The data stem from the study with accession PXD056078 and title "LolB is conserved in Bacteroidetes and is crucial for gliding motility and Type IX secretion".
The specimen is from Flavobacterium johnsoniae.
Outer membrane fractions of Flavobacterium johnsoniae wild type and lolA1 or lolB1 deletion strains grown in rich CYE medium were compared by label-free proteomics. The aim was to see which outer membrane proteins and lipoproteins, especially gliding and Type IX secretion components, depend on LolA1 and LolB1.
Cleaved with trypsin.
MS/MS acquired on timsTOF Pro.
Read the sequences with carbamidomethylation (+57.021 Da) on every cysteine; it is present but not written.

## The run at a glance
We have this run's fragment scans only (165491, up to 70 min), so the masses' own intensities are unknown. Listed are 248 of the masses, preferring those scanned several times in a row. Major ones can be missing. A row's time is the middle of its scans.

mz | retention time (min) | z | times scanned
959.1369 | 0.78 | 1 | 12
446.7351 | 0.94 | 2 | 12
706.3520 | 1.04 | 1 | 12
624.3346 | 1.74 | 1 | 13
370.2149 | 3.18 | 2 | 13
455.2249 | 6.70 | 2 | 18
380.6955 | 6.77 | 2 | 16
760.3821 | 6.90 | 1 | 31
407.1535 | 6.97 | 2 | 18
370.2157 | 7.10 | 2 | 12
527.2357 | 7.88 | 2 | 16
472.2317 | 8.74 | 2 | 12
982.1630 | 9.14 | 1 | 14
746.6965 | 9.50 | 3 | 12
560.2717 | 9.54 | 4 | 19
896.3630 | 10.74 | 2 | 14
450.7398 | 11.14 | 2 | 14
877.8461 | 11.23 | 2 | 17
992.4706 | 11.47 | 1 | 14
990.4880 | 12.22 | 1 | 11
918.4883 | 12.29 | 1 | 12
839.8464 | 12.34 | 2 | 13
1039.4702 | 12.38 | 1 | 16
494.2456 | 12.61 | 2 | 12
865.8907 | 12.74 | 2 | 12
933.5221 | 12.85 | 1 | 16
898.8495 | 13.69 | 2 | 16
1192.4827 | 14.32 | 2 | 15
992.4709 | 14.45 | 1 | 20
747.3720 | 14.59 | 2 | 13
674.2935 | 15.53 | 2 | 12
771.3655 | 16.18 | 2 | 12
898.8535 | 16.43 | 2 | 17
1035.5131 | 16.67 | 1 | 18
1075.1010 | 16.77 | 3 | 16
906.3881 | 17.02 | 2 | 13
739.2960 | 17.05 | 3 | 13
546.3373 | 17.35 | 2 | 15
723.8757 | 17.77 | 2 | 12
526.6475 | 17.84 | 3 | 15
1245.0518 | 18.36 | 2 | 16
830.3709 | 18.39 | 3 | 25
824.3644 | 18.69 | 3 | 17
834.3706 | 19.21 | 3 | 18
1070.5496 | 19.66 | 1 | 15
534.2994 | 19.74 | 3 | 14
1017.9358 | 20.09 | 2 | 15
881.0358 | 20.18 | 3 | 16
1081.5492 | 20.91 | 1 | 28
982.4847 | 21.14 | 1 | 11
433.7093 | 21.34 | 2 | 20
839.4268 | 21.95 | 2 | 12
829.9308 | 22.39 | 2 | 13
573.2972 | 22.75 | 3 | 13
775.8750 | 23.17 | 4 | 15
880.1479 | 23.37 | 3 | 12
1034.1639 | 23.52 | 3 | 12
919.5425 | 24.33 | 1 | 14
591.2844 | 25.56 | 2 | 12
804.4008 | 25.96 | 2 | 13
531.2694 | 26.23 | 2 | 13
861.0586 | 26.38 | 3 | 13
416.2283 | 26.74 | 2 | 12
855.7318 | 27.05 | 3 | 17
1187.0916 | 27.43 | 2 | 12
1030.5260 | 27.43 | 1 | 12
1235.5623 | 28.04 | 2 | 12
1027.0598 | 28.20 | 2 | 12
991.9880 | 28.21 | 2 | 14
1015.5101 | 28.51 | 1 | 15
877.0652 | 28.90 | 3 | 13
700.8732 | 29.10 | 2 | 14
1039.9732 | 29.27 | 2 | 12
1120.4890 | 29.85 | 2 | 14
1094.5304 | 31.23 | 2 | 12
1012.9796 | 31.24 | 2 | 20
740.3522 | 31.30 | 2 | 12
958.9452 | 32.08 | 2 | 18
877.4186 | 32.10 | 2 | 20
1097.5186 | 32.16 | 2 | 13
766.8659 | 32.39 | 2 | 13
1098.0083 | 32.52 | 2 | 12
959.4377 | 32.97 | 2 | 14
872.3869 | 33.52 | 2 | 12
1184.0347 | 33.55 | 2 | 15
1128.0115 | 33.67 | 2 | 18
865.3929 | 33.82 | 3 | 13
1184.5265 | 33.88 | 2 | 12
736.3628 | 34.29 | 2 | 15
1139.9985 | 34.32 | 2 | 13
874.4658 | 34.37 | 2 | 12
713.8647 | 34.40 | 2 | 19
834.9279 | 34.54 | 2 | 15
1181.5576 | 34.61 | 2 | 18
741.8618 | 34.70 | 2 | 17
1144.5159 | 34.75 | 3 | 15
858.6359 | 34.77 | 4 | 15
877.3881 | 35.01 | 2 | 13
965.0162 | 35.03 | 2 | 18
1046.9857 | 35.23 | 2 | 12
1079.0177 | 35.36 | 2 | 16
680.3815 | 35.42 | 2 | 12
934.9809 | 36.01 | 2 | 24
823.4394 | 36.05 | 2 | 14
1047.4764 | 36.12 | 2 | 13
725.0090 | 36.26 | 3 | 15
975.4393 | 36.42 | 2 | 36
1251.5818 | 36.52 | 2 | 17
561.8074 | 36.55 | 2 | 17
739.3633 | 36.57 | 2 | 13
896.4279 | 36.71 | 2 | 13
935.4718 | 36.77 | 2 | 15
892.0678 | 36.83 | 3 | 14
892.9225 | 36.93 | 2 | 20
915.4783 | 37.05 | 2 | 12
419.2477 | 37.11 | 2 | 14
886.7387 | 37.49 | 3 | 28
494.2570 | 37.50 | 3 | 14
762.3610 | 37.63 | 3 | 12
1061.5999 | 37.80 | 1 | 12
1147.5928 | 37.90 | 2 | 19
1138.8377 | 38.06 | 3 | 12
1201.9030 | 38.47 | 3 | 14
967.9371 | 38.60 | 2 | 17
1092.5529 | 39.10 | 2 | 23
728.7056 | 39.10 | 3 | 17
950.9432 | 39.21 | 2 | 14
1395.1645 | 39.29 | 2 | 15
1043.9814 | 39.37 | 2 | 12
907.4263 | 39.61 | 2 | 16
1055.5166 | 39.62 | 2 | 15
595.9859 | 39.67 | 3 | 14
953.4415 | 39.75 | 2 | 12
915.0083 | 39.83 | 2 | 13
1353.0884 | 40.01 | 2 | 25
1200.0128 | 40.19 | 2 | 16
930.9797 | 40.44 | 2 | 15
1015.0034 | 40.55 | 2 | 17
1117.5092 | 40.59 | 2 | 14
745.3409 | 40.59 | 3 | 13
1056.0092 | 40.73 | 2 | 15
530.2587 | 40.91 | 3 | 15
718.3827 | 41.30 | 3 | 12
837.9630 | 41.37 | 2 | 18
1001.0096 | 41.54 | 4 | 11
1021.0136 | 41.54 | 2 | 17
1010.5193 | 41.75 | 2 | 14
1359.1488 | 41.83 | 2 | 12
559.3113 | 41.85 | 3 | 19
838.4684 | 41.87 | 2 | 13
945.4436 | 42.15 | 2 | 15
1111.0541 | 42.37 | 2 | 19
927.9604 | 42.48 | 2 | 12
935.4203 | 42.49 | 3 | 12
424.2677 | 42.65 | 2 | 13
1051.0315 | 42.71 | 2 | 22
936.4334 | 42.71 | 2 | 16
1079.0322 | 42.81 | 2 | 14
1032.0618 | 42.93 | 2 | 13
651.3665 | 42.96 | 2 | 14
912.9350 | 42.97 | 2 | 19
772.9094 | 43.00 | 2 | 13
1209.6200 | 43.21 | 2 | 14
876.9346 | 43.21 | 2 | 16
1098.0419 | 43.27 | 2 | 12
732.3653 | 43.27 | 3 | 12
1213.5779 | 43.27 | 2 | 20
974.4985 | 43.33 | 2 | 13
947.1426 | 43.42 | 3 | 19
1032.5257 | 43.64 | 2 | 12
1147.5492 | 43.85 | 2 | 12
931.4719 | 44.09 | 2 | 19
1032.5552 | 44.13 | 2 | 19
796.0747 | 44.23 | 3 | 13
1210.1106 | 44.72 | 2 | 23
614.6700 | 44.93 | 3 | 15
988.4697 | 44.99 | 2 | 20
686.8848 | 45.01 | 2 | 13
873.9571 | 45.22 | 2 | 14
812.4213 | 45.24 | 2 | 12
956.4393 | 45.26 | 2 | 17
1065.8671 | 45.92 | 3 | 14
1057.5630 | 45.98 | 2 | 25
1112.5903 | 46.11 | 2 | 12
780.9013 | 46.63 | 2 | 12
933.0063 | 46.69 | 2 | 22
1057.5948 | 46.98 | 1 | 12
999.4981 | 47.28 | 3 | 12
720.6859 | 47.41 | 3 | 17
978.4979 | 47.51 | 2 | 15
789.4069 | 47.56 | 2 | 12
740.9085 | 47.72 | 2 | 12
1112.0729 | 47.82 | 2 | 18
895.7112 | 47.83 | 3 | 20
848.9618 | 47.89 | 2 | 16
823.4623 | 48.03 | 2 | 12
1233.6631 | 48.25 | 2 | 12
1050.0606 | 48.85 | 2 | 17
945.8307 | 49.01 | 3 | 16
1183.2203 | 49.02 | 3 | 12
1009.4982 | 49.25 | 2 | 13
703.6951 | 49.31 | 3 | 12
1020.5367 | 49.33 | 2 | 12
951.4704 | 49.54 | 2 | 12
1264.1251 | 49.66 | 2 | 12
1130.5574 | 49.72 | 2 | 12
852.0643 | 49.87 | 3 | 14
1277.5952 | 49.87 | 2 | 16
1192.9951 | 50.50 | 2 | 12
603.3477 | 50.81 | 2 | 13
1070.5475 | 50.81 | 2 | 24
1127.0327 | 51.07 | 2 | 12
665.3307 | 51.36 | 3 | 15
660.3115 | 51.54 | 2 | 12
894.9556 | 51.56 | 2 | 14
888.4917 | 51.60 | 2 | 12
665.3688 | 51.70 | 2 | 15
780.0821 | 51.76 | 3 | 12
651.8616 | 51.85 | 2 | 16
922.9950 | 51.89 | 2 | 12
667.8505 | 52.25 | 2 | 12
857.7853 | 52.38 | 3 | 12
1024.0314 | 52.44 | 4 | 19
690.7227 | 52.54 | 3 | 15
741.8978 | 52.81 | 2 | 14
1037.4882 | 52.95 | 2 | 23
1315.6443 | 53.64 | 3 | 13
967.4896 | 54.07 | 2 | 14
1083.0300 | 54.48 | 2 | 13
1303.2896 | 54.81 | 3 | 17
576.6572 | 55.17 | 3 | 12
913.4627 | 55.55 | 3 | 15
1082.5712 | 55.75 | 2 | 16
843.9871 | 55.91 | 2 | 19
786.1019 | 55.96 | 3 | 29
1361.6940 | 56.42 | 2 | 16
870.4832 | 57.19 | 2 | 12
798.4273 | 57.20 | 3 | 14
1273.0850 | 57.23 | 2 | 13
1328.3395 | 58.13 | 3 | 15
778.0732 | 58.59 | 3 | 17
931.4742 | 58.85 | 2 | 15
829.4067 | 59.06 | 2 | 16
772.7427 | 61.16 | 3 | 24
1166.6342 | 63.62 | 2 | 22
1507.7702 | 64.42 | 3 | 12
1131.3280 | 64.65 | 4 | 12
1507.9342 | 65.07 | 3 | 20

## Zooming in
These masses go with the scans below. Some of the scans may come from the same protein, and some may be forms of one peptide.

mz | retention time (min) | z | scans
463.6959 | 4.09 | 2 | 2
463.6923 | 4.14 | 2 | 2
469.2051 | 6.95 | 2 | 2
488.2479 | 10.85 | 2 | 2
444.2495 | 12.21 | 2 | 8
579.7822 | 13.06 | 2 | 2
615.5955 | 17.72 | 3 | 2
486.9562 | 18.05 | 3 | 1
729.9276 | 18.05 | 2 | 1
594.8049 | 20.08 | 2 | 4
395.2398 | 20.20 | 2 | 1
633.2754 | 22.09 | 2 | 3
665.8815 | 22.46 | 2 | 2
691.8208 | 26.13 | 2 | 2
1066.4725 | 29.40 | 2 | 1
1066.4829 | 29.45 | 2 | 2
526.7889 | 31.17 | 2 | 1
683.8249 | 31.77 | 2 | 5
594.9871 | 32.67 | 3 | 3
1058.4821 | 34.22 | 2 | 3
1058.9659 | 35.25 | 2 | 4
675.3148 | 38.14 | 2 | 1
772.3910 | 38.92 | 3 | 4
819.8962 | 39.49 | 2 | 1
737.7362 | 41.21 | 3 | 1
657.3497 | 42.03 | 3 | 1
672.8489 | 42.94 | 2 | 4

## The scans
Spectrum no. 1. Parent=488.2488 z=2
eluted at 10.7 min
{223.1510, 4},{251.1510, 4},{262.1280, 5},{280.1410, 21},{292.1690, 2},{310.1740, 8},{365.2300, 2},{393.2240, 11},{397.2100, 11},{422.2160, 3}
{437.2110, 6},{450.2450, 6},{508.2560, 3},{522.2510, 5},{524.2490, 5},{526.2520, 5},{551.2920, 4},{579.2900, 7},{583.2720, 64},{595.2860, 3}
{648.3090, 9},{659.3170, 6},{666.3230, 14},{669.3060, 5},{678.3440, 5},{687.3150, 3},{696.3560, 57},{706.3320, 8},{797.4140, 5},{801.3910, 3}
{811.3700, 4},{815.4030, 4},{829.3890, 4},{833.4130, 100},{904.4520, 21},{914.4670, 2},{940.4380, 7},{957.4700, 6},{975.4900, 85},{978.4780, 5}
Peak annotations: 310.1740 [y2 +YK], 397.2100 [y3 +S], 526.2520 [y4 +E], 583.2720 [y5 +G], 696.3560 [y6 +I], 833.4130 [y7 +H], 904.4520 [y8 +A], 280.1410 [b3 +AAH], 393.2240 [b4 +I], 450.2450 [b5 +G], 579.2900 [b6 +E], 666.3230 [b7 +S], 829.3890 [b8 +Y], 678.3440 [y6-18], 815.4030 [y7-18], 262.1280 [b3-18], 648.3090 [b7-18], 811.3700 [b8-18], 365.2300 [a4], 551.2920 [a6], 801.3910 [a8], 975.4900 [precursor], 251.1510 [int HI], 437.2110 [int HIGE]
Assignment: AAHIGESYK (0.99)

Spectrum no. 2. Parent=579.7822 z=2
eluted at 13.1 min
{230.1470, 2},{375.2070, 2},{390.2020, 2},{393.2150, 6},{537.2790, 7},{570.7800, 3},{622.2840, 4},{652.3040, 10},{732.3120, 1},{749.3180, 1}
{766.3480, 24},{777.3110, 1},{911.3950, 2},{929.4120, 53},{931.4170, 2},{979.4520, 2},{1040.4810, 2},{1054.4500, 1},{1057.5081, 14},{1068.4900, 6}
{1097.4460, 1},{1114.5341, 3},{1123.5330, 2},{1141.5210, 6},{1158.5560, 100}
Peak annotations: 537.2790 [y4], 652.3040 [y5 +D], 766.3480 [y6 +N], 929.4120 [y7 +Y], 1057.5081 [y8 +K], 230.1470 [b2 +TK], 393.2150 [b3 +Y], 622.2840 [b5 +ND], 749.3180 [y6-17], 911.3950 [y7-18], 1040.4810 [y8-17], 375.2070 [b3-18], 570.7800 [precursor-18^2+], 1158.5560 [precursor]
Assignment: TKYNDFNTR (0.99)

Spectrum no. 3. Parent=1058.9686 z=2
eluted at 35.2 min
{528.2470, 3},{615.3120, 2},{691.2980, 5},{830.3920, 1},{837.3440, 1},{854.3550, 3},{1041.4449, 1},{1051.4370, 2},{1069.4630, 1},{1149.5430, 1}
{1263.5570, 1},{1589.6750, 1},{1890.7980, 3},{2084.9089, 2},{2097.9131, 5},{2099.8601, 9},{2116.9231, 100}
Peak annotations: 615.3120 [y5], 830.3920 [y7 +NT], 1149.5430 [y10 +TSM], 1263.5570 [y11 +N], 1589.6750 [y13 +YY], 528.2470 [b5], 691.2980 [b6 +Y], 854.3550 [b7 +Y], 1069.4630 [b9 +NT], 837.3440 [b7-17], 1051.4370 [b9-18], 2116.9231 [precursor]
Assignment: NIN[+0.9840]GQYYNTSMNTTFGYK (0.70); or N[+0.9840]INGQYYNTSMNTTFGYK (0.15); or NINGQ[+0.9840]YYNTSMNTTFGYK (0.05)
These differ only in where the modification sits.

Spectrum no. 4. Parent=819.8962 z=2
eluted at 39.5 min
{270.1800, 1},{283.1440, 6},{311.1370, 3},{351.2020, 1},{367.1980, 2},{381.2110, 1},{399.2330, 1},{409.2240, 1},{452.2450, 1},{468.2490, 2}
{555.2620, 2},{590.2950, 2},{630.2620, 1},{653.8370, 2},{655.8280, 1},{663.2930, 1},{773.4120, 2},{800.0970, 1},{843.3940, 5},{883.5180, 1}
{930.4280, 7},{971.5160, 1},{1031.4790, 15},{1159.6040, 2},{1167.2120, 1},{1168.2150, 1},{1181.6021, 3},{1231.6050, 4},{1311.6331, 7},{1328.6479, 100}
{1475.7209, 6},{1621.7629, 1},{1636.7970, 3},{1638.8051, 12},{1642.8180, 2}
Peak annotations: 367.1980 [y3 +YGK], 468.2490 [y4 +T], 843.3940 [y7 +NNF], 930.4280 [y8 +S], 1031.4790 [y9 +T], 1231.6050 [y11 +SI], 1328.6479 [y12 +P], 1475.7209 [y13 +F], 311.1370 [b2 +YF], 1311.6331 [y12-17], 655.8280 [y12-18^2+], 590.2950 [b5-18], 283.1440 [a2]
Assignment: YFPSITSNNFTYGK (0.99)

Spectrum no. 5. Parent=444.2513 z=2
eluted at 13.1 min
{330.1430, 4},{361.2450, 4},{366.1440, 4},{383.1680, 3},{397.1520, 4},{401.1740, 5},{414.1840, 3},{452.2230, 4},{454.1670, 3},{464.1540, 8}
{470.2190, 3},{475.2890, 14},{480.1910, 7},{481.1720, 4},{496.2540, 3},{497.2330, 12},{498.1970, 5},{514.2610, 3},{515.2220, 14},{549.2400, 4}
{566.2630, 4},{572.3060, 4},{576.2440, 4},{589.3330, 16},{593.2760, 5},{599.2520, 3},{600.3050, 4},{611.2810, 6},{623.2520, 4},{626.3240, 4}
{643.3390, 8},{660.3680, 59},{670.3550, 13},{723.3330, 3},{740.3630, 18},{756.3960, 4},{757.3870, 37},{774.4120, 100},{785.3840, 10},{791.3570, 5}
Peak annotations: 361.2450 [y3 +TLK], 475.2890 [y4 +N], 589.3330 [y5 +N], 660.3680 [y6 +A], 774.4120 [y7 +N], 572.3060 [y5-17], 643.3390 [y6-17], 756.3960 [y7-18], 757.3870 [y7-17], 611.2810 [b6-17], 330.1430 [int NNT]
Assignment: INANNTLK (0.99)

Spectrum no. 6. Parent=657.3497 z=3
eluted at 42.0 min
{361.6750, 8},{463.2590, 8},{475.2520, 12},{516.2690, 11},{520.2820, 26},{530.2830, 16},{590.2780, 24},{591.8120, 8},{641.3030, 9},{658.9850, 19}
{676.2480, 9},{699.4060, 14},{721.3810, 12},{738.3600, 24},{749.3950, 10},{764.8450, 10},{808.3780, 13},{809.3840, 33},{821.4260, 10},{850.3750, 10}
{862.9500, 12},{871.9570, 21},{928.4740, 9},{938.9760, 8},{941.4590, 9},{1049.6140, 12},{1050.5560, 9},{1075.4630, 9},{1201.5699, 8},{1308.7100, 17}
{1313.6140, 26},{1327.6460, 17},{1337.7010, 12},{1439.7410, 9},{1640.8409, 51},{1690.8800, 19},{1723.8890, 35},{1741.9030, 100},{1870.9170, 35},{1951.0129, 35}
Peak annotations: 475.2520 [y4], 590.2780 [y5 +D], 808.3780 [y7 +AF], 1327.6460 [y11], 1640.8409 [y14 +SII], 1741.9030 [y15 +T], 1870.9170 [y16 +E], 530.2830 [b5], 1723.8890 [y15-18], 862.9500 [y15-17^2+], 516.2690 [b9-18^2+], 1690.8800 [b15-18]
Assignment: VETSIIKYDLAFDVNDK (0.90)

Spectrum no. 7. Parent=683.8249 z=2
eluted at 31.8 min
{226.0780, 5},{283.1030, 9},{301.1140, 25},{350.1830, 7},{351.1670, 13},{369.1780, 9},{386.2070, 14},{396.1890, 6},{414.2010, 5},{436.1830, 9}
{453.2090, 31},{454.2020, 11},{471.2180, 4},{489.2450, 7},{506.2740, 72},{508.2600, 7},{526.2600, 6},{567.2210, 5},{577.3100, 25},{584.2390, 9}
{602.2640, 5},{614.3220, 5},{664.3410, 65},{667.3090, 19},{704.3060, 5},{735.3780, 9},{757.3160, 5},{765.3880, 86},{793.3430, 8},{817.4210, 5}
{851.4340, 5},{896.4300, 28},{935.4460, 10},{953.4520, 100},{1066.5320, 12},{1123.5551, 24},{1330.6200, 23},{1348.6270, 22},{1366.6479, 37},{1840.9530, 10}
Peak annotations: 506.2740 [y4], 577.3100 [y5 +A], 664.3410 [y6 +S], 765.3880 [y7 +T], 896.4300 [y8 +M], 953.4520 [y9 +G], 1066.5320 [y10 +L], 1123.5551 [y11 +G], 301.1140 [b3 +ENG], 414.2010 [b4 +L], 471.2180 [b5 +G], 602.2640 [b6 +M], 489.2450 [y4-17], 935.4460 [y9-18], 283.1030 [b3-18], 396.1890 [b4-18], 453.2090 [b5-18], 1366.6479 [precursor]
Assignment: ENGLGMTSAPSFR (0.99)

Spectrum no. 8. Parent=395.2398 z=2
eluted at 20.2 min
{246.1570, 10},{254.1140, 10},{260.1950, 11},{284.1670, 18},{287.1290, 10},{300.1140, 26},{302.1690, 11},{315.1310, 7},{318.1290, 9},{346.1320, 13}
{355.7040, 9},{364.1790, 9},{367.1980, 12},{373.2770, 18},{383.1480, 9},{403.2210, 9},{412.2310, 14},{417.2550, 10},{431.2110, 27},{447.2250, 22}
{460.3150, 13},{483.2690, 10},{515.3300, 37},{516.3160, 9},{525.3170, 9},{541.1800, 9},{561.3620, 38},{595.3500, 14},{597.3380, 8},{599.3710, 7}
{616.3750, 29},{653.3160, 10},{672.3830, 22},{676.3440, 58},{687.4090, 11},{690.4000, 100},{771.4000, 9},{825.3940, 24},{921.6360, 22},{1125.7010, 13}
Peak annotations: 260.1950 [y2 +IK], 373.2770 [y3 +I], 460.3150 [y4 +S], 561.3620 [y5 +T], 690.4000 [y6 +E], 672.3830 [y6-18], 302.1690 [a3], 318.1290 [int ETS], 431.2110 [int ETSI]
Assignment: VETSIIK (0.90)

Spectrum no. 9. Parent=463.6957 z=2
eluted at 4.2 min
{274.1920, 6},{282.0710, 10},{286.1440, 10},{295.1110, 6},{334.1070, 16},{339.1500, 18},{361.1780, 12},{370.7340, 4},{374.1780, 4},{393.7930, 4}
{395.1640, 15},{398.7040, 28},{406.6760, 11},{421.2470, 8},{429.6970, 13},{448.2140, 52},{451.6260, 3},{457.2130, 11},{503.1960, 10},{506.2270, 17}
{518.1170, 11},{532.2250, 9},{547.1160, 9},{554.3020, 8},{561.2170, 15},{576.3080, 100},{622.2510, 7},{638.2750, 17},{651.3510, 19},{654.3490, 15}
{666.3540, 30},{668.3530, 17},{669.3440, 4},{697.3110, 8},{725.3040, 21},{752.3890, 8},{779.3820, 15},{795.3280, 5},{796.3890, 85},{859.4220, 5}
Peak annotations: 638.2750 [y5], 725.3040 [y6 +S], 406.6760 [y7^2+ +S], 506.2270 [y4-17], 795.3280 [y7-17]
Assignment: NSSDNDFK (0.90)

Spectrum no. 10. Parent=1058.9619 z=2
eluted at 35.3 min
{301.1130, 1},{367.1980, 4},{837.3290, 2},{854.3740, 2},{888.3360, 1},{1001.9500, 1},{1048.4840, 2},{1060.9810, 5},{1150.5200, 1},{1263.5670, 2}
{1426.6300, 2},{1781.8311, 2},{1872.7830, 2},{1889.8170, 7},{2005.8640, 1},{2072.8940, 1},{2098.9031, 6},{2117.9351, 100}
Peak annotations: 367.1980 [y3 +GYK], 1048.4840 [y9], 1263.5670 [y11 +NT], 1426.6300 [y12 +Y], 1889.8170 [y16], 1001.9500 [y17^2+ +I], 854.3740 [b7], 1872.7830 [y16-17], 837.3290 [b7-17]
Assignment: NIN[+0.9840]GQYYNTSMNTTFGYK (0.75); or NINGQ[+0.9840]YYNTSMNTTFGYK (0.10)
These differ only in where the modification sits.

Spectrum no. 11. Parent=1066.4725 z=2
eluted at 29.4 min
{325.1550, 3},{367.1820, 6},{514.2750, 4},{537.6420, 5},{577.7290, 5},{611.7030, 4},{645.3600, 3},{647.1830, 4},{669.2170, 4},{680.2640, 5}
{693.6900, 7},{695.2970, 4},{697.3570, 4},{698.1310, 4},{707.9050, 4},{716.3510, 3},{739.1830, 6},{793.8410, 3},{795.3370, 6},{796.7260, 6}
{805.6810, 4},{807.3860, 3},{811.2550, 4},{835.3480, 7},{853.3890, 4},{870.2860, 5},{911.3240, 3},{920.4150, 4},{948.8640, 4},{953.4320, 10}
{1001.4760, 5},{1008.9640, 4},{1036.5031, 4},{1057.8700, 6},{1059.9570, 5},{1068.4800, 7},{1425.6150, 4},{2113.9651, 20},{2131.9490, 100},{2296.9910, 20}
Peak annotations: 514.2750 [y4], 716.3510 [y6 +TT], 853.3890 [b7], 1068.4800 [b9 +NT], 1425.6150 [y12-17], 325.1550 [b3-17], 2131.9490 [precursor]
Assignment: NINGQYYNTSM[+15.9949]NTTFGYK (0.60)

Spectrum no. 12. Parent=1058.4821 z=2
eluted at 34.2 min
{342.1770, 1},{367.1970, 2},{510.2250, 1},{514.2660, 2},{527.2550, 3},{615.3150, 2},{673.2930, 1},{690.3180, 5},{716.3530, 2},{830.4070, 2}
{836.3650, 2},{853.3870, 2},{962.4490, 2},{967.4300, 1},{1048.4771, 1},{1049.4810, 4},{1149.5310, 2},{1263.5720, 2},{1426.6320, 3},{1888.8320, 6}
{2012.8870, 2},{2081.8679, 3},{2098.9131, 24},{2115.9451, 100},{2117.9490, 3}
Peak annotations: 367.1970 [y3 +GYK], 514.2660 [y4 +F], 615.3150 [y5 +T], 716.3530 [y6 +T], 830.4070 [y7 +N], 1048.4771 [y9 +SM], 1149.5310 [y10 +T], 1263.5720 [y11 +N], 1426.6320 [y12 +Y], 1888.8320 [y16], 342.1770 [b3 +NIN], 527.2550 [b5 +GQ], 690.3180 [b6 +Y], 853.3870 [b7 +Y], 967.4300 [b8 +N], 510.2250 [b5-17], 673.2930 [b6-17], 836.3650 [b7-17], 1049.4810 [precursor-18^2+], 2115.9451 [precursor]
Assignment: NINGQYYNTSMNTTFGYK (0.99)

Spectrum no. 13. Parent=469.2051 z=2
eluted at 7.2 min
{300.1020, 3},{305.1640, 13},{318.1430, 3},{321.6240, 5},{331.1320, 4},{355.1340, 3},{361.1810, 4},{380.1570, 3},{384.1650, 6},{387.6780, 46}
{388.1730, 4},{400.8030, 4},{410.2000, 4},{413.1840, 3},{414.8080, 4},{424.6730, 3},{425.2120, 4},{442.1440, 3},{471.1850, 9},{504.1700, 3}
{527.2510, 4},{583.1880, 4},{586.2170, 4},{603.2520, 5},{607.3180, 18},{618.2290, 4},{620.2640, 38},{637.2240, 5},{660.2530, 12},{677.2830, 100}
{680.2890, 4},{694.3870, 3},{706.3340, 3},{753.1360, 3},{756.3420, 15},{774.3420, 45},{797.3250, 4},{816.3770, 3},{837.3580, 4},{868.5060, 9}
Peak annotations: 620.2640 [y5], 677.2830 [y6 +G], 774.3420 [y7 +P], 387.6780 [y7^2+], 318.1430 [b3 +YPG], 660.2530 [y6-17], 756.3420 [y7-18], 471.1850 [int PGNSD]
Assignment: YPGNSDER (0.90)

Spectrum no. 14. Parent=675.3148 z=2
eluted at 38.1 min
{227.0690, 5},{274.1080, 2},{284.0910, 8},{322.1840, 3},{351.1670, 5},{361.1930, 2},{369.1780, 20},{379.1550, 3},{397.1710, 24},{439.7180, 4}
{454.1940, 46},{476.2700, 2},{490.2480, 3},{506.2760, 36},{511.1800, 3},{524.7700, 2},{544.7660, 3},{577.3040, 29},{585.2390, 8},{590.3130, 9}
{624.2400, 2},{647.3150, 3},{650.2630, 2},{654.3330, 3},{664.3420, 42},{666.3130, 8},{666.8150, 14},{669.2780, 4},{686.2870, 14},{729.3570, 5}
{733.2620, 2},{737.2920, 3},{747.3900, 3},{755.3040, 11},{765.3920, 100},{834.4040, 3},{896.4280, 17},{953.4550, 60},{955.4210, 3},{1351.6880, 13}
Relative to scan 7, this peptide measures about 17.02 Da lighter. The peaks in common include that scan's y4, y5, y6, y7, y8 and y9. Moved by the same mass: that scan's b3 to 284.0910, b4 to 397.1710, b5 to 454.1940, b6 to 585.2390.
Peak annotations: 322.1840 [y2 +FR], 506.2760 [y4 +PS], 577.3040 [y5 +A], 664.3420 [y6 +S], 765.3920 [y7 +T], 896.4280 [y8 +M], 953.4550 [y9 +G], 227.0690 [b2 +EN[-17.0265]], 284.0910 [b3 +G], 397.1710 [b4 +L], 454.1940 [b5 +G], 585.2390 [b6 +M], 686.2870 [b7 +T], 647.3150 [y6-17], 747.3900 [y7-18], 439.7180 [y8-18^2+], 524.7700 [y10-18^2+], 379.1550 [b4-18], 755.3040 [b8-18], 369.1780 [a4], 666.3130 [precursor-18^2+]
Assignment: EN[-17.0265]GLGMTSAPSFR (0.70)

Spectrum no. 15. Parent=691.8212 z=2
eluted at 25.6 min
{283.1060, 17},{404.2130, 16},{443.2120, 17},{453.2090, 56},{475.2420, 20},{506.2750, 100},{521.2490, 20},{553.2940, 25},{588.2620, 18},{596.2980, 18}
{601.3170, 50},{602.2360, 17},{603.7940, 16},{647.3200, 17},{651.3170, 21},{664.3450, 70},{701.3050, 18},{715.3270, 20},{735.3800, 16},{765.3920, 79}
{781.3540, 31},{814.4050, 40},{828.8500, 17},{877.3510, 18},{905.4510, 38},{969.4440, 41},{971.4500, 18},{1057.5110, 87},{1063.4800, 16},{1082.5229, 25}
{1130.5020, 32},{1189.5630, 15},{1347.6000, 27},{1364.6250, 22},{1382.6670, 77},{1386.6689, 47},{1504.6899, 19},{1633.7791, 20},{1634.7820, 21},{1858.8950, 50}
Against scan 7, this peptide measures about 15.99 Da heavier. Recurring here: that scan's y4, y6 and y7. Moved by the same mass: that scan's y9 to 969.4440, y10 to 1082.5229.
Peak annotations: 506.2750 [y4], 664.3450 [y6 +SA], 765.3920 [y7 +T], 969.4440 [y9 +GM[+15.9949]], 1082.5229 [y10 +L], 647.3200 [y6-17], 905.4510 [y9-64], 283.1060 [b3-18], 453.2090 [b5-18]
Assignment: ENGLGM[+15.9949]TSAPSFR (0.90)

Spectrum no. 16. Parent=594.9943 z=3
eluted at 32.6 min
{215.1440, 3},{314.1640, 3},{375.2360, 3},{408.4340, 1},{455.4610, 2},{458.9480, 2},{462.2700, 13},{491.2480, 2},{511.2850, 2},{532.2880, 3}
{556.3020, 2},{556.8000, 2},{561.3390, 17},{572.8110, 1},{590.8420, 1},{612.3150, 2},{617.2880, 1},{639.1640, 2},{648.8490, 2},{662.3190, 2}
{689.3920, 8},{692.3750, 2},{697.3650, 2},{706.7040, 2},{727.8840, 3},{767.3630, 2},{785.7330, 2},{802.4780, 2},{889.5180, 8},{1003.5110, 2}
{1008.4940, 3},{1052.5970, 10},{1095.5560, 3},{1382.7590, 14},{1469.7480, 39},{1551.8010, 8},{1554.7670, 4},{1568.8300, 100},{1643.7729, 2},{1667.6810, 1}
Peak annotations: 375.2360 [y3 +ISR], 462.2700 [y4 +S], 561.3390 [y5 +V], 689.3920 [y6 +Q], 802.4780 [y7 +L], 889.5180 [y8 +S], 590.8420 [y10^2+ +KY], 1469.7480 [y13 +SSD], 1568.8300 [y14 +V], 491.2480 [b9^2+], 1551.8010 [y14-17]
Assignment: TIVSSDKYSLQVSISR (0.99)

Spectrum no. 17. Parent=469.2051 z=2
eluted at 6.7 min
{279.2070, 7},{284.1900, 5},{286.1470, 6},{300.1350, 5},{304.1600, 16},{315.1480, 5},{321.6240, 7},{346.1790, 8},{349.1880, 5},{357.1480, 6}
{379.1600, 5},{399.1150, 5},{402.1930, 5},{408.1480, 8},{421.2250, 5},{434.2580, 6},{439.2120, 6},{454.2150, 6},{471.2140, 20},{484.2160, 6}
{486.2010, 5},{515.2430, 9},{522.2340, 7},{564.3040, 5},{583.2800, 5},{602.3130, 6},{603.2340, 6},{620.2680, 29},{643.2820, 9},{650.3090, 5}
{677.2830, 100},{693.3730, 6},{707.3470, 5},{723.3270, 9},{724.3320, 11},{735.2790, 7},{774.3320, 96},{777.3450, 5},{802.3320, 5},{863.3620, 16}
Same precursor as scan 13 and at about the same time. The peaks in common include scan 13's y5, y6 and y7.
Peak annotations: 304.1600 [y2 +ER], 620.2680 [y5 +NSD], 677.2830 [y6 +G], 774.3320 [y7 +P], 286.1470 [y2-18], 603.2340 [y5-17], 379.1600 [y7-17^2+], 300.1350 [b3-18]
Assignment: YPGNSDER (0.99)

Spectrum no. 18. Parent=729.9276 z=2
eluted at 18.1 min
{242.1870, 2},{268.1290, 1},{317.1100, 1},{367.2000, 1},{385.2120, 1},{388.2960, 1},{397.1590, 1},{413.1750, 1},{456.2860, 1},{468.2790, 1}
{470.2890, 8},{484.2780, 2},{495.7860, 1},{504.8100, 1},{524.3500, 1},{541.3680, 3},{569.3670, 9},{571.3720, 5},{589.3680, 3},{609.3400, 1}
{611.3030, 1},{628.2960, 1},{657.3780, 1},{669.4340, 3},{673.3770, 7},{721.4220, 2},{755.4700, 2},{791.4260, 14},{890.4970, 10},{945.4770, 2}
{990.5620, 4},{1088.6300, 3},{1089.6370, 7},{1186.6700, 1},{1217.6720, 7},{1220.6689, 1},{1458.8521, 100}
Peak annotations: 388.2960 [y3 +LKK], 589.3680 [y5 +SN], 791.4260 [y7 +SD], 890.4970 [y8 +V], 1088.6300 [y10 +VV], 1217.6720 [y11 +E], 609.3400 [y11^2+], 242.1870 [b2 +LK], 569.3670 [b5 +EVV], 755.4700 [b7 +VS], 541.3680 [a5], 721.4220 [precursor-17^2+], 1458.8521 [precursor], 317.1100 [int DSN]
Assignment: LKEVVVSDSNLKK (0.99)

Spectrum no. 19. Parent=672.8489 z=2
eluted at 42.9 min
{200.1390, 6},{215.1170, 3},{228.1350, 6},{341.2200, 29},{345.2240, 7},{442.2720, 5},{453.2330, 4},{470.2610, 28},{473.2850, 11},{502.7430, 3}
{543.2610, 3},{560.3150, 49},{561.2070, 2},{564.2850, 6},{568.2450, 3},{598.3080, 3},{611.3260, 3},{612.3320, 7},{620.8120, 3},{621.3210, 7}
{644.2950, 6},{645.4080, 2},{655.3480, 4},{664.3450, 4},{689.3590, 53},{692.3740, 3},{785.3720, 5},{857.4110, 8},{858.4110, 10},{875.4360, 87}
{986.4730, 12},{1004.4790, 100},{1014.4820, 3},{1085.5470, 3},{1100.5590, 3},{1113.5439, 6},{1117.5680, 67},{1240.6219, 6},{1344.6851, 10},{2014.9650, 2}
Peak annotations: 345.2240 [y3 +LGR], 473.2850 [y4 +Q], 560.3150 [y5 +S], 689.3590 [y6 +E], 875.4360 [y7 +W], 1004.4790 [y8 +E], 502.7430 [y8^2+], 1117.5680 [y9 +L], 228.1350 [b2 +NL], 341.2200 [b3 +L], 470.2610 [b4 +E], 785.3720 [b6 +WE], 1113.5439 [b9 +SQL], 215.1170 [y2-17], 858.4110 [y7-17], 986.4730 [y8-18], 453.2330 [b4-17], 200.1390 [a2], 664.3450 [precursor-17^2+], 1344.6851 [precursor]
Assignment: NLLEWESQLGR (0.99)

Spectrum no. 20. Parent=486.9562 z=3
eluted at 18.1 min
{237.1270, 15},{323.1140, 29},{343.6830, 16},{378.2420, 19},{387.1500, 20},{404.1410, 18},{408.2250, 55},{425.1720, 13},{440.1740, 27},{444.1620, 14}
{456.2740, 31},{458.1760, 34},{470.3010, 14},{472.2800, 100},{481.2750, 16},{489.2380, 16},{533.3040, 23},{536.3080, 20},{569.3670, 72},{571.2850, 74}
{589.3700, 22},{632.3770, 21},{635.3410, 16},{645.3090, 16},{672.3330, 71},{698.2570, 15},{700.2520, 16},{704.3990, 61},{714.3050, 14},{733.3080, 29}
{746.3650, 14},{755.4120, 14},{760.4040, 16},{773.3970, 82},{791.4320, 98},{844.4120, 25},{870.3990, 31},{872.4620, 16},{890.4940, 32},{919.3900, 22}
The same neutral mass as scan 18, in a different charge state and at about the same time. The peaks in common include that scan's b5, y5, y7 and y8.
Peak annotations: 589.3700 [y5], 704.3990 [y6 +D], 791.4320 [y7 +S], 890.4940 [y8 +V], 470.3010 [b4], 569.3670 [b5 +V], 378.2420 [b7^2+ +VS], 536.3080 [y10-17^2+], 404.1410 [int SDSN]
Assignment: LKEVVVSDSNLKK (0.90)

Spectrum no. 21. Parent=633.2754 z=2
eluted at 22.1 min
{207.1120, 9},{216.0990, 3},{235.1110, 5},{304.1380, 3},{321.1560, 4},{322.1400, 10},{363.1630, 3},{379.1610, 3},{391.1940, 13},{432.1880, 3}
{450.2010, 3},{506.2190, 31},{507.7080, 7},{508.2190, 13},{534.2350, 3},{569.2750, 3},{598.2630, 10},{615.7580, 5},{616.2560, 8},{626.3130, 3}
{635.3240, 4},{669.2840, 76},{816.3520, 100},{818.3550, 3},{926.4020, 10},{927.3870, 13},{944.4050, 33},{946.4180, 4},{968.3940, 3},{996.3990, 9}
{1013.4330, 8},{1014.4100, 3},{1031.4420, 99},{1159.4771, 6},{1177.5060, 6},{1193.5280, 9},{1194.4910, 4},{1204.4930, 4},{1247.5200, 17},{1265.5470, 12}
Peak annotations: 391.1940 [y3 +SER], 506.2190 [y4 +D], 669.2840 [y5 +Y], 816.3520 [y6 +F], 944.4050 [y7 +Q], 1031.4420 [y8 +S], 1194.4910 [y9 +Y], 235.1110 [b2 +AY], 322.1400 [b3 +S], 450.2010 [b4 +Q], 926.4020 [y7-18], 927.3870 [y7-17], 1013.4330 [y8-18], 1014.4100 [y8-17], 507.7080 [y8-17^2+], 432.1880 [b4-18], 207.1120 [a2], 1265.5470 [precursor], 216.0990 [int SQ], 379.1610 [int YSQ]
Assignment: AYSQFYDSER (0.99)

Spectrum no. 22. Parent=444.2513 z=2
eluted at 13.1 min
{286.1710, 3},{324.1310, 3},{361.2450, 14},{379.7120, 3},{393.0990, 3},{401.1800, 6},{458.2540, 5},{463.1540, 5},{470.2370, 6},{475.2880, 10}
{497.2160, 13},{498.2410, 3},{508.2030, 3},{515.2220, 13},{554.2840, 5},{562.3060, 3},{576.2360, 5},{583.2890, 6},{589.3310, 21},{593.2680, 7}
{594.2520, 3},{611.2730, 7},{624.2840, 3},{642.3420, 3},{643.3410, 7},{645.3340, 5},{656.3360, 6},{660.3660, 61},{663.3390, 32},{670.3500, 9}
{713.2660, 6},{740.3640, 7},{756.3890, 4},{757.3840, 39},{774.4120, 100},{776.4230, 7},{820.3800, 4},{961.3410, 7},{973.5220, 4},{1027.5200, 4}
The same precursor as scan 5 and at about the same time. Recurring here: that scan's y3, y4, y5, y6 and y7.
Peak annotations: 361.2450 [y3 +TLK], 475.2880 [y4 +N], 589.3310 [y5 +N], 660.3660 [y6 +A], 774.4120 [y7 +N], 643.3410 [y6-17], 757.3840 [y7-17], 611.2730 [b6-17], 401.1800 [int ANNT]
Assignment: INANNTLK (0.99)

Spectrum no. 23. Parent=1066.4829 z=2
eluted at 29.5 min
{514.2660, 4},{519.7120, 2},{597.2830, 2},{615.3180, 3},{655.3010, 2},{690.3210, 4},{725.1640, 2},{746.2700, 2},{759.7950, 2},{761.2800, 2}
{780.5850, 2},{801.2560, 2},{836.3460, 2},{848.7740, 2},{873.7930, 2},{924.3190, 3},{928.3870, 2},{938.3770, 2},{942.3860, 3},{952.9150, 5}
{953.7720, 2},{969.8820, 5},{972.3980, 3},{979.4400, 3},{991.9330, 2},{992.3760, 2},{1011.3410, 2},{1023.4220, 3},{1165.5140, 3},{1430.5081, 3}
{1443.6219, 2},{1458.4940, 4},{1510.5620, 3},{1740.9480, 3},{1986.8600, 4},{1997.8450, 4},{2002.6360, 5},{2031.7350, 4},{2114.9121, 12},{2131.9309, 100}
Relative to scan 12, this peptide measures about 16.00 Da heavier. The peaks in common include that scan's b6, y4 and y5. Shifted by that mass: scan 12's y10 to 1165.5140.
Peak annotations: 514.2660 [y4], 615.3180 [y5 +T], 1165.5140 [y10], 952.9150 [y16^2+], 690.3210 [b6], 836.3460 [b7-17], 2131.9309 [precursor]
Assignment: NINGQYYNTSM[+15.9949]NTTFGYK (0.90)

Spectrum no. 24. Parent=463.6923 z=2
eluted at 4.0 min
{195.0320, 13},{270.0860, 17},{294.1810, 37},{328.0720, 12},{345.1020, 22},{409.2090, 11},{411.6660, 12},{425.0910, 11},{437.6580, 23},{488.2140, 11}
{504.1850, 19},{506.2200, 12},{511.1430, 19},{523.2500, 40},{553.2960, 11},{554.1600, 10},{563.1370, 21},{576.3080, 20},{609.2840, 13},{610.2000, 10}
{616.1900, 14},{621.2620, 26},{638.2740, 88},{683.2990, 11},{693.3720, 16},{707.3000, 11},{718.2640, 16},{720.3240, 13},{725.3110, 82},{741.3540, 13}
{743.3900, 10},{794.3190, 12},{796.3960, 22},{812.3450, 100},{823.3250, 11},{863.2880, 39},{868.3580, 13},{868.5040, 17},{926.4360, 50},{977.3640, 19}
Peak annotations: 294.1810 [y2 +FK], 409.2090 [y3 +D], 523.2500 [y4 +N], 638.2740 [y5 +D], 725.3110 [y6 +S], 812.3450 [y7 +S], 506.2200 [y4-17], 707.3000 [y6-18], 616.1900 [b6-17], 345.1020 [int DND]
Assignment: NSSDNDFK (0.90)

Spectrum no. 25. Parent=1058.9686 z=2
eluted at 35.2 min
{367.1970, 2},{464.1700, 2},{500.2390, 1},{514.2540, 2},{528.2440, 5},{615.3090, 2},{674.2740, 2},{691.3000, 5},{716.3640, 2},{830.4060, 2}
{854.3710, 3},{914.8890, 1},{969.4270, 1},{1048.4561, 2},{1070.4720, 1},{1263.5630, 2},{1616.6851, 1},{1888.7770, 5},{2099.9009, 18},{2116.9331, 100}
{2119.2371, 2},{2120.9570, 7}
Against scan 12, this peptide measures about 0.97 Da heavier. Shared peaks include that scan's y3, y5, y6, y7, y9 and y11. Moved by the same mass: scan 12's b6 to 691.3000, b7 to 854.3710.
Peak annotations: 367.1970 [y3 +GYK], 615.3090 [y5 +TF], 716.3640 [y6 +T], 830.4060 [y7 +N], 1048.4561 [y9 +SM], 1263.5630 [y11 +NT], 528.2440 [b5], 691.3000 [b6 +Y], 854.3710 [b7 +Y], 674.2740 [b6-17], 2116.9331 [precursor]
Assignment: NIN[+0.9840]GQYYNTSMNTTFGYK (0.70); or N[+0.9840]INGQYYNTSMNTTFGYK (0.15); or NINGQ[+0.9840]YYNTSMNTTFGYK (0.05)
These differ only in where the modification sits.

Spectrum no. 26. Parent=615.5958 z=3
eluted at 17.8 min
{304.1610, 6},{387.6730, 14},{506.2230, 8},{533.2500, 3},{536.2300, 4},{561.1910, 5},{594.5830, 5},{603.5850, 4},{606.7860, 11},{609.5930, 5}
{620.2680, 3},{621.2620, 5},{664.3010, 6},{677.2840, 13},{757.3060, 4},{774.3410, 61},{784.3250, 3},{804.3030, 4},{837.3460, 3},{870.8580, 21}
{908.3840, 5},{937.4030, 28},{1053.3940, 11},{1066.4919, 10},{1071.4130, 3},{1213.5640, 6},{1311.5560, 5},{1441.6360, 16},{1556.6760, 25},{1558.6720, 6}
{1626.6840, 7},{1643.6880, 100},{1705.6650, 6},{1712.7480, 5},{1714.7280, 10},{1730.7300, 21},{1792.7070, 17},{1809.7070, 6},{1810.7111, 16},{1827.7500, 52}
Compared with scan 13, the neutral mass is about 907.37 Da heavier. The peaks in common include scan 13's y5, y6, y7 and y7^2+.
Peak annotations: 304.1610 [y2 +ER], 506.2230 [y4 +SD], 620.2680 [y5 +N], 677.2840 [y6 +G], 774.3410 [y7 +P], 387.6730 [y7^2+], 937.4030 [y8 +Y], 533.2500 [y9^2+ +K], 606.7860 [y10^2+ +F], 664.3010 [y11^2+ +D], 1441.6360 [y12 +N], 1556.6760 [y13 +D], 1643.6880 [y14 +S], 1730.7300 [y15 +S], 908.3840 [b8], 536.2300 [b9^2+ +Y], 757.3060 [y7-17], 1626.6840 [y14-17], 1712.7480 [y15-18], 609.5930 [precursor-18^3+]
Assignment: NSSDNDFKYPGNSDER (0.99)

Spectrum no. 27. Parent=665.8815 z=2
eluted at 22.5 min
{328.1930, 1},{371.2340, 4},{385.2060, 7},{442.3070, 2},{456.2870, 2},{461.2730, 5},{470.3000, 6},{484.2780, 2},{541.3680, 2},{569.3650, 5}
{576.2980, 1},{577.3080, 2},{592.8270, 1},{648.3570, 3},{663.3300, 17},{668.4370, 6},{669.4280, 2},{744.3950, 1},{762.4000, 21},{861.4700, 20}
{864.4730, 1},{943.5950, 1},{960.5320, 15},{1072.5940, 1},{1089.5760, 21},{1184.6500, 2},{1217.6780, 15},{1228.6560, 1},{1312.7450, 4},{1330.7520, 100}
Compared with scan 18, the neutral mass is about 128.09 Da lighter. Shared peaks include scan 18's b5. Shifted by that mass: that scan's y5 to 461.2730 (y4 here), y7 to 663.3300 (y6 here), y8 to 762.4000 (y7 here), y10 to 960.5320 (y9 here), y11 to 1089.5760 (y10 here).
Peak annotations: 461.2730 [y4], 576.2980 [y5 +D], 663.3300 [y6 +S], 762.4000 [y7 +V], 861.4700 [y8 +V], 960.5320 [y9 +V], 1089.5760 [y10 +E], 1217.6780 [y11 +K], 371.2340 [b3 +LKE], 470.3000 [b4 +V], 569.3650 [b5 +V], 668.4370 [b6 +V], 1184.6500 [b11], 592.8270 [b11^2+], 744.3950 [y7-18], 541.3680 [a5], 1330.7520 [precursor]
Assignment: LKEVVVSDSNLK (0.99)

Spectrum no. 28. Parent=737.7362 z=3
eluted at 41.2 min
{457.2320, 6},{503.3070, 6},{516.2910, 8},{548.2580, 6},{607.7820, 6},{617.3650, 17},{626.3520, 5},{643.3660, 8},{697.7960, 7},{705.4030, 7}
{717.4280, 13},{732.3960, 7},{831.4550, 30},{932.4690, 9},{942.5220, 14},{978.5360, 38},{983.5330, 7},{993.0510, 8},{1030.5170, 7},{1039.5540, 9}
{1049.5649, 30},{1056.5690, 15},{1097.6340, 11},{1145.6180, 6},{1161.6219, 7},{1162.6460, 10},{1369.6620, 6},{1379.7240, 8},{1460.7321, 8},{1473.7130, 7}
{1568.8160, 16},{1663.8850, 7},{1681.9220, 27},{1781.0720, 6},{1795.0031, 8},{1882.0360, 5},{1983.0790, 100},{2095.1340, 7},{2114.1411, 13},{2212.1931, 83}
Compared with scan 6, this peptide measures about 241.16 Da heavier. Moved by the same mass: that scan's y5 to 831.4550 (y7 here), y11 to 1568.8160 (y13 here), y14 to 1882.0360 (y16 here), y15 to 1983.0790 (y17 here).
Peak annotations: 617.3650 [y5], 831.4550 [y7 +DV], 978.5360 [y8 +F], 1568.8160 [y13], 1681.9220 [y14 +I], 1795.0031 [y15 +I], 1882.0360 [y16 +S], 1983.0790 [y17 +T], 1056.5690 [y18^2+ +E], 643.3660 [b6], 1049.5649 [b9 +KYD], 1162.6460 [b10 +L], 1663.8850 [y14-18], 983.5330 [y17-17^2+], 2095.1340 [y18-17], 1145.6180 [b10-17]
Assignment: VETSIIKYDLAFDVNDKIK (0.98)

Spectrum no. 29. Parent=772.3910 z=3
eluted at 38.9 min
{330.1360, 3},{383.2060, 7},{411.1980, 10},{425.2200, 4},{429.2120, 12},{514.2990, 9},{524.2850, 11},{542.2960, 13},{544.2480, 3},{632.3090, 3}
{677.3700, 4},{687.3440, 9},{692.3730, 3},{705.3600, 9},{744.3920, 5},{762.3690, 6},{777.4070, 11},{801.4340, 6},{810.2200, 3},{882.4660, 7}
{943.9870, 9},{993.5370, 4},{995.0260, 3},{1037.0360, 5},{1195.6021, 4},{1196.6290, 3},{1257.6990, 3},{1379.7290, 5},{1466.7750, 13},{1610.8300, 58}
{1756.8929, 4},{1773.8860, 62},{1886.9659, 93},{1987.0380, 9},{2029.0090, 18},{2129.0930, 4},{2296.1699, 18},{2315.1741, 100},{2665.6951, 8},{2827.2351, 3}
Peak annotations: 744.3920 [y6], 1195.6021 [y11], 1379.7290 [y13 +AI], 1466.7750 [y14 +S], 777.4070 [y15^2+ +S], 1610.8300 [y16 +G], 1773.8860 [y17 +Y], 1886.9659 [y18 +L], 943.9870 [y18^2+], 993.5370 [y19^2+ +V], 1037.0360 [y20^2+ +S], 330.1360 [b5], 429.2120 [b6 +V], 542.2960 [b7 +L], 705.3600 [b8 +Y], 762.3690 [b9 +G], 1756.8929 [y17-17], 411.1980 [b6-18], 524.2850 [b7-18], 687.3440 [b8-18], 514.2990 [a7], 2315.1741 [precursor]
Assignment: AGGGSVLYGSSAIGGSIHLNNDLR (0.90)

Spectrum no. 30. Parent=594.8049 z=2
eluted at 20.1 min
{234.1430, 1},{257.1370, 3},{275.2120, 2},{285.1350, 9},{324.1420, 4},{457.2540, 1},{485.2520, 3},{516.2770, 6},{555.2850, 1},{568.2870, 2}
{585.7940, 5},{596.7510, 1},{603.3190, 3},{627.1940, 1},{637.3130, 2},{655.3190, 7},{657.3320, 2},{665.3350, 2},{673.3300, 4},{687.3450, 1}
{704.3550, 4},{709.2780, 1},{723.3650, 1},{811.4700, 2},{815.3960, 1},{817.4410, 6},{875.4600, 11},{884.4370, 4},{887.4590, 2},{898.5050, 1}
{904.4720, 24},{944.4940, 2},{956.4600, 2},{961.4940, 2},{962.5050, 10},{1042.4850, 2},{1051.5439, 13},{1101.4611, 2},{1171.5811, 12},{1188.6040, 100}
Peak annotations: 234.1430 [y2 +SK], 516.2770 [y5 +PNA], 603.3190 [y6 +S], 704.3550 [y7 +T], 817.4410 [y8 +L], 904.4720 [y9 +S], 1051.5439 [y10 +F], 285.1350 [b2 +HF], 485.2520 [b4 +SL], 673.3300 [b6 +TS], 884.4370 [b8 +PN], 1042.4850 [b10 +AS], 887.4590 [y9-17], 568.2870 [b5-18], 655.3190 [b6-18], 257.1370 [a2], 457.2540 [a4], 585.7940 [precursor-18^2+], 1188.6040 [precursor]
Assignment: HFSLTSPNASK (0.99)

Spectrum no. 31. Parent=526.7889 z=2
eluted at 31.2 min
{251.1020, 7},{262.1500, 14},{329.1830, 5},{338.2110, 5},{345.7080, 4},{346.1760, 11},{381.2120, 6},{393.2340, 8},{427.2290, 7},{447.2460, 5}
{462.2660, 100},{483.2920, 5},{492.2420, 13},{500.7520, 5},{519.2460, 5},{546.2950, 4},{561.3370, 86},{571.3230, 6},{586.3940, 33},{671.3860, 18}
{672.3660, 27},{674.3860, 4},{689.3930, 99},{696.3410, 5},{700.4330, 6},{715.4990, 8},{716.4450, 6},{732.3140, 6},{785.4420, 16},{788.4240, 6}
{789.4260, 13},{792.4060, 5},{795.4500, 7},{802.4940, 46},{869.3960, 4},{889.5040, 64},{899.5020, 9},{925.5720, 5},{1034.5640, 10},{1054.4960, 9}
Compared with scan 16, the neutral mass is about 730.40 Da lighter. The peaks in common include scan 16's y4, y5, y6 and y8.
Peak annotations: 262.1500 [y2 +SR], 462.2660 [y4 +SI], 561.3370 [y5 +V], 689.3930 [y6 +Q], 889.5040 [y8 +SL], 251.1020 [b2 +YS], 492.2420 [b4 +LQ], 671.3860 [y6-18], 672.3660 [y6-17], 785.4420 [y7-17], 393.2340 [y7-17^2+], 346.1760 [b3-18], 329.1830 [int SLQ]
Assignment: YSLQVSISR (0.99)

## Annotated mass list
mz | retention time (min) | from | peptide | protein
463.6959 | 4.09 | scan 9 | NSSDNDFK | TonB-dependent receptor (A5FNU5)
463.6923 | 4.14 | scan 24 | NSSDNDFK | TonB-dependent receptor (A5FNU5)
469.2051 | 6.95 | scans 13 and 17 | YPGNSDER | TonB-dependent receptor (A5FNU5)
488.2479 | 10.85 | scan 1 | AAHIGESYK | TonB-dependent receptor (A5FNU5)
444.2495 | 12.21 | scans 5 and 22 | INANNTLK | TonB-dependent receptor (A5FNU5)
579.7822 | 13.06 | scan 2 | TKYNDFNTR | TonB-dependent receptor (A5FNU5)
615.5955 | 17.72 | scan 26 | NSSDNDFKYPGNSDER | TonB-dependent receptor (A5FNU5)
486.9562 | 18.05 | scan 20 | LKEVVVSDSNLKK | TonB-dependent receptor (A5FNU5)
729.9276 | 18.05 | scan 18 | LKEVVVSDSNLKK | TonB-dependent receptor (A5FNU5)
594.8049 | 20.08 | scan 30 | HFSLTSPNASK | TonB-dependent receptor (A5FNU5)
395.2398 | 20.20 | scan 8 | VETSIIK | TonB-dependent receptor (A5FNU5)
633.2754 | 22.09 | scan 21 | AYSQFYDSER | TonB-dependent receptor (A5FNU5)
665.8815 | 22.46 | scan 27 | LKEVVVSDSNLK | TonB-dependent receptor (A5FNU5)
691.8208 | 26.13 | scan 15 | ENGLGM[+15.9949]TSAPSFR | TonB-dependent receptor (A5FNU5)
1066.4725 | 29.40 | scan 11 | NINGQYYNTSM[+15.9949]NTTFGYK (uncertain) | TonB-dependent receptor (A5FNU5), if the peptide is right
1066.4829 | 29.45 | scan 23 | NINGQYYNTSM[+15.9949]NTTFGYK | TonB-dependent receptor (A5FNU5)
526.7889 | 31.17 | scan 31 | YSLQVSISR | TonB-dependent receptor (A5FNU5)
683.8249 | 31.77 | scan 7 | ENGLGMTSAPSFR | TonB-dependent receptor (A5FNU5)
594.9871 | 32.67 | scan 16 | TIVSSDKYSLQVSISR | TonB-dependent receptor (A5FNU5)
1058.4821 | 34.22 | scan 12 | NINGQYYNTSMNTTFGYK | TonB-dependent receptor (A5FNU5)
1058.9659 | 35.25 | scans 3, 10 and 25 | NIN[+0.9840]GQYYNTSMNTTFGYK (site uncertain) | TonB-dependent receptor (A5FNU5)
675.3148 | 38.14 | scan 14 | EN[-17.0265]GLGMTSAPSFR (uncertain) | TonB-dependent receptor (A5FNU5), if the peptide is right
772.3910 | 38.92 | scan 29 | AGGGSVLYGSSAIGGSIHLNNDLR | TonB-dependent receptor (A5FNU5)
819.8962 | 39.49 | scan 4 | YFPSITSNNFTYGK | TonB-dependent receptor (A5FNU5)
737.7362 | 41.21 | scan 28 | VETSIIKYDLAFDVNDKIK | TonB-dependent receptor (A5FNU5)
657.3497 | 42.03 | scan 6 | VETSIIKYDLAFDVNDK | TonB-dependent receptor (A5FNU5)
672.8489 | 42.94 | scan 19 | NLLEWESQLGR | TonB-dependent receptor (A5FNU5)

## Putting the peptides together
- Scans 1, 2, 3, 4, 5, 6, 7, 8, 9, 10, 12, 13, 15, 16, 17, 18, 19, 20, 21, 22, 23, 24, 25, 26, 27, 28, 29, 30 and 31: 20 peptides of TonB-dependent receptor (Fjoh_0091, A5FNU5). These scans cover residues 15-27, 63-75, 116-139, 164-262 and 269-310 of its 607 residues. Scans 11 and 14 may belong here too.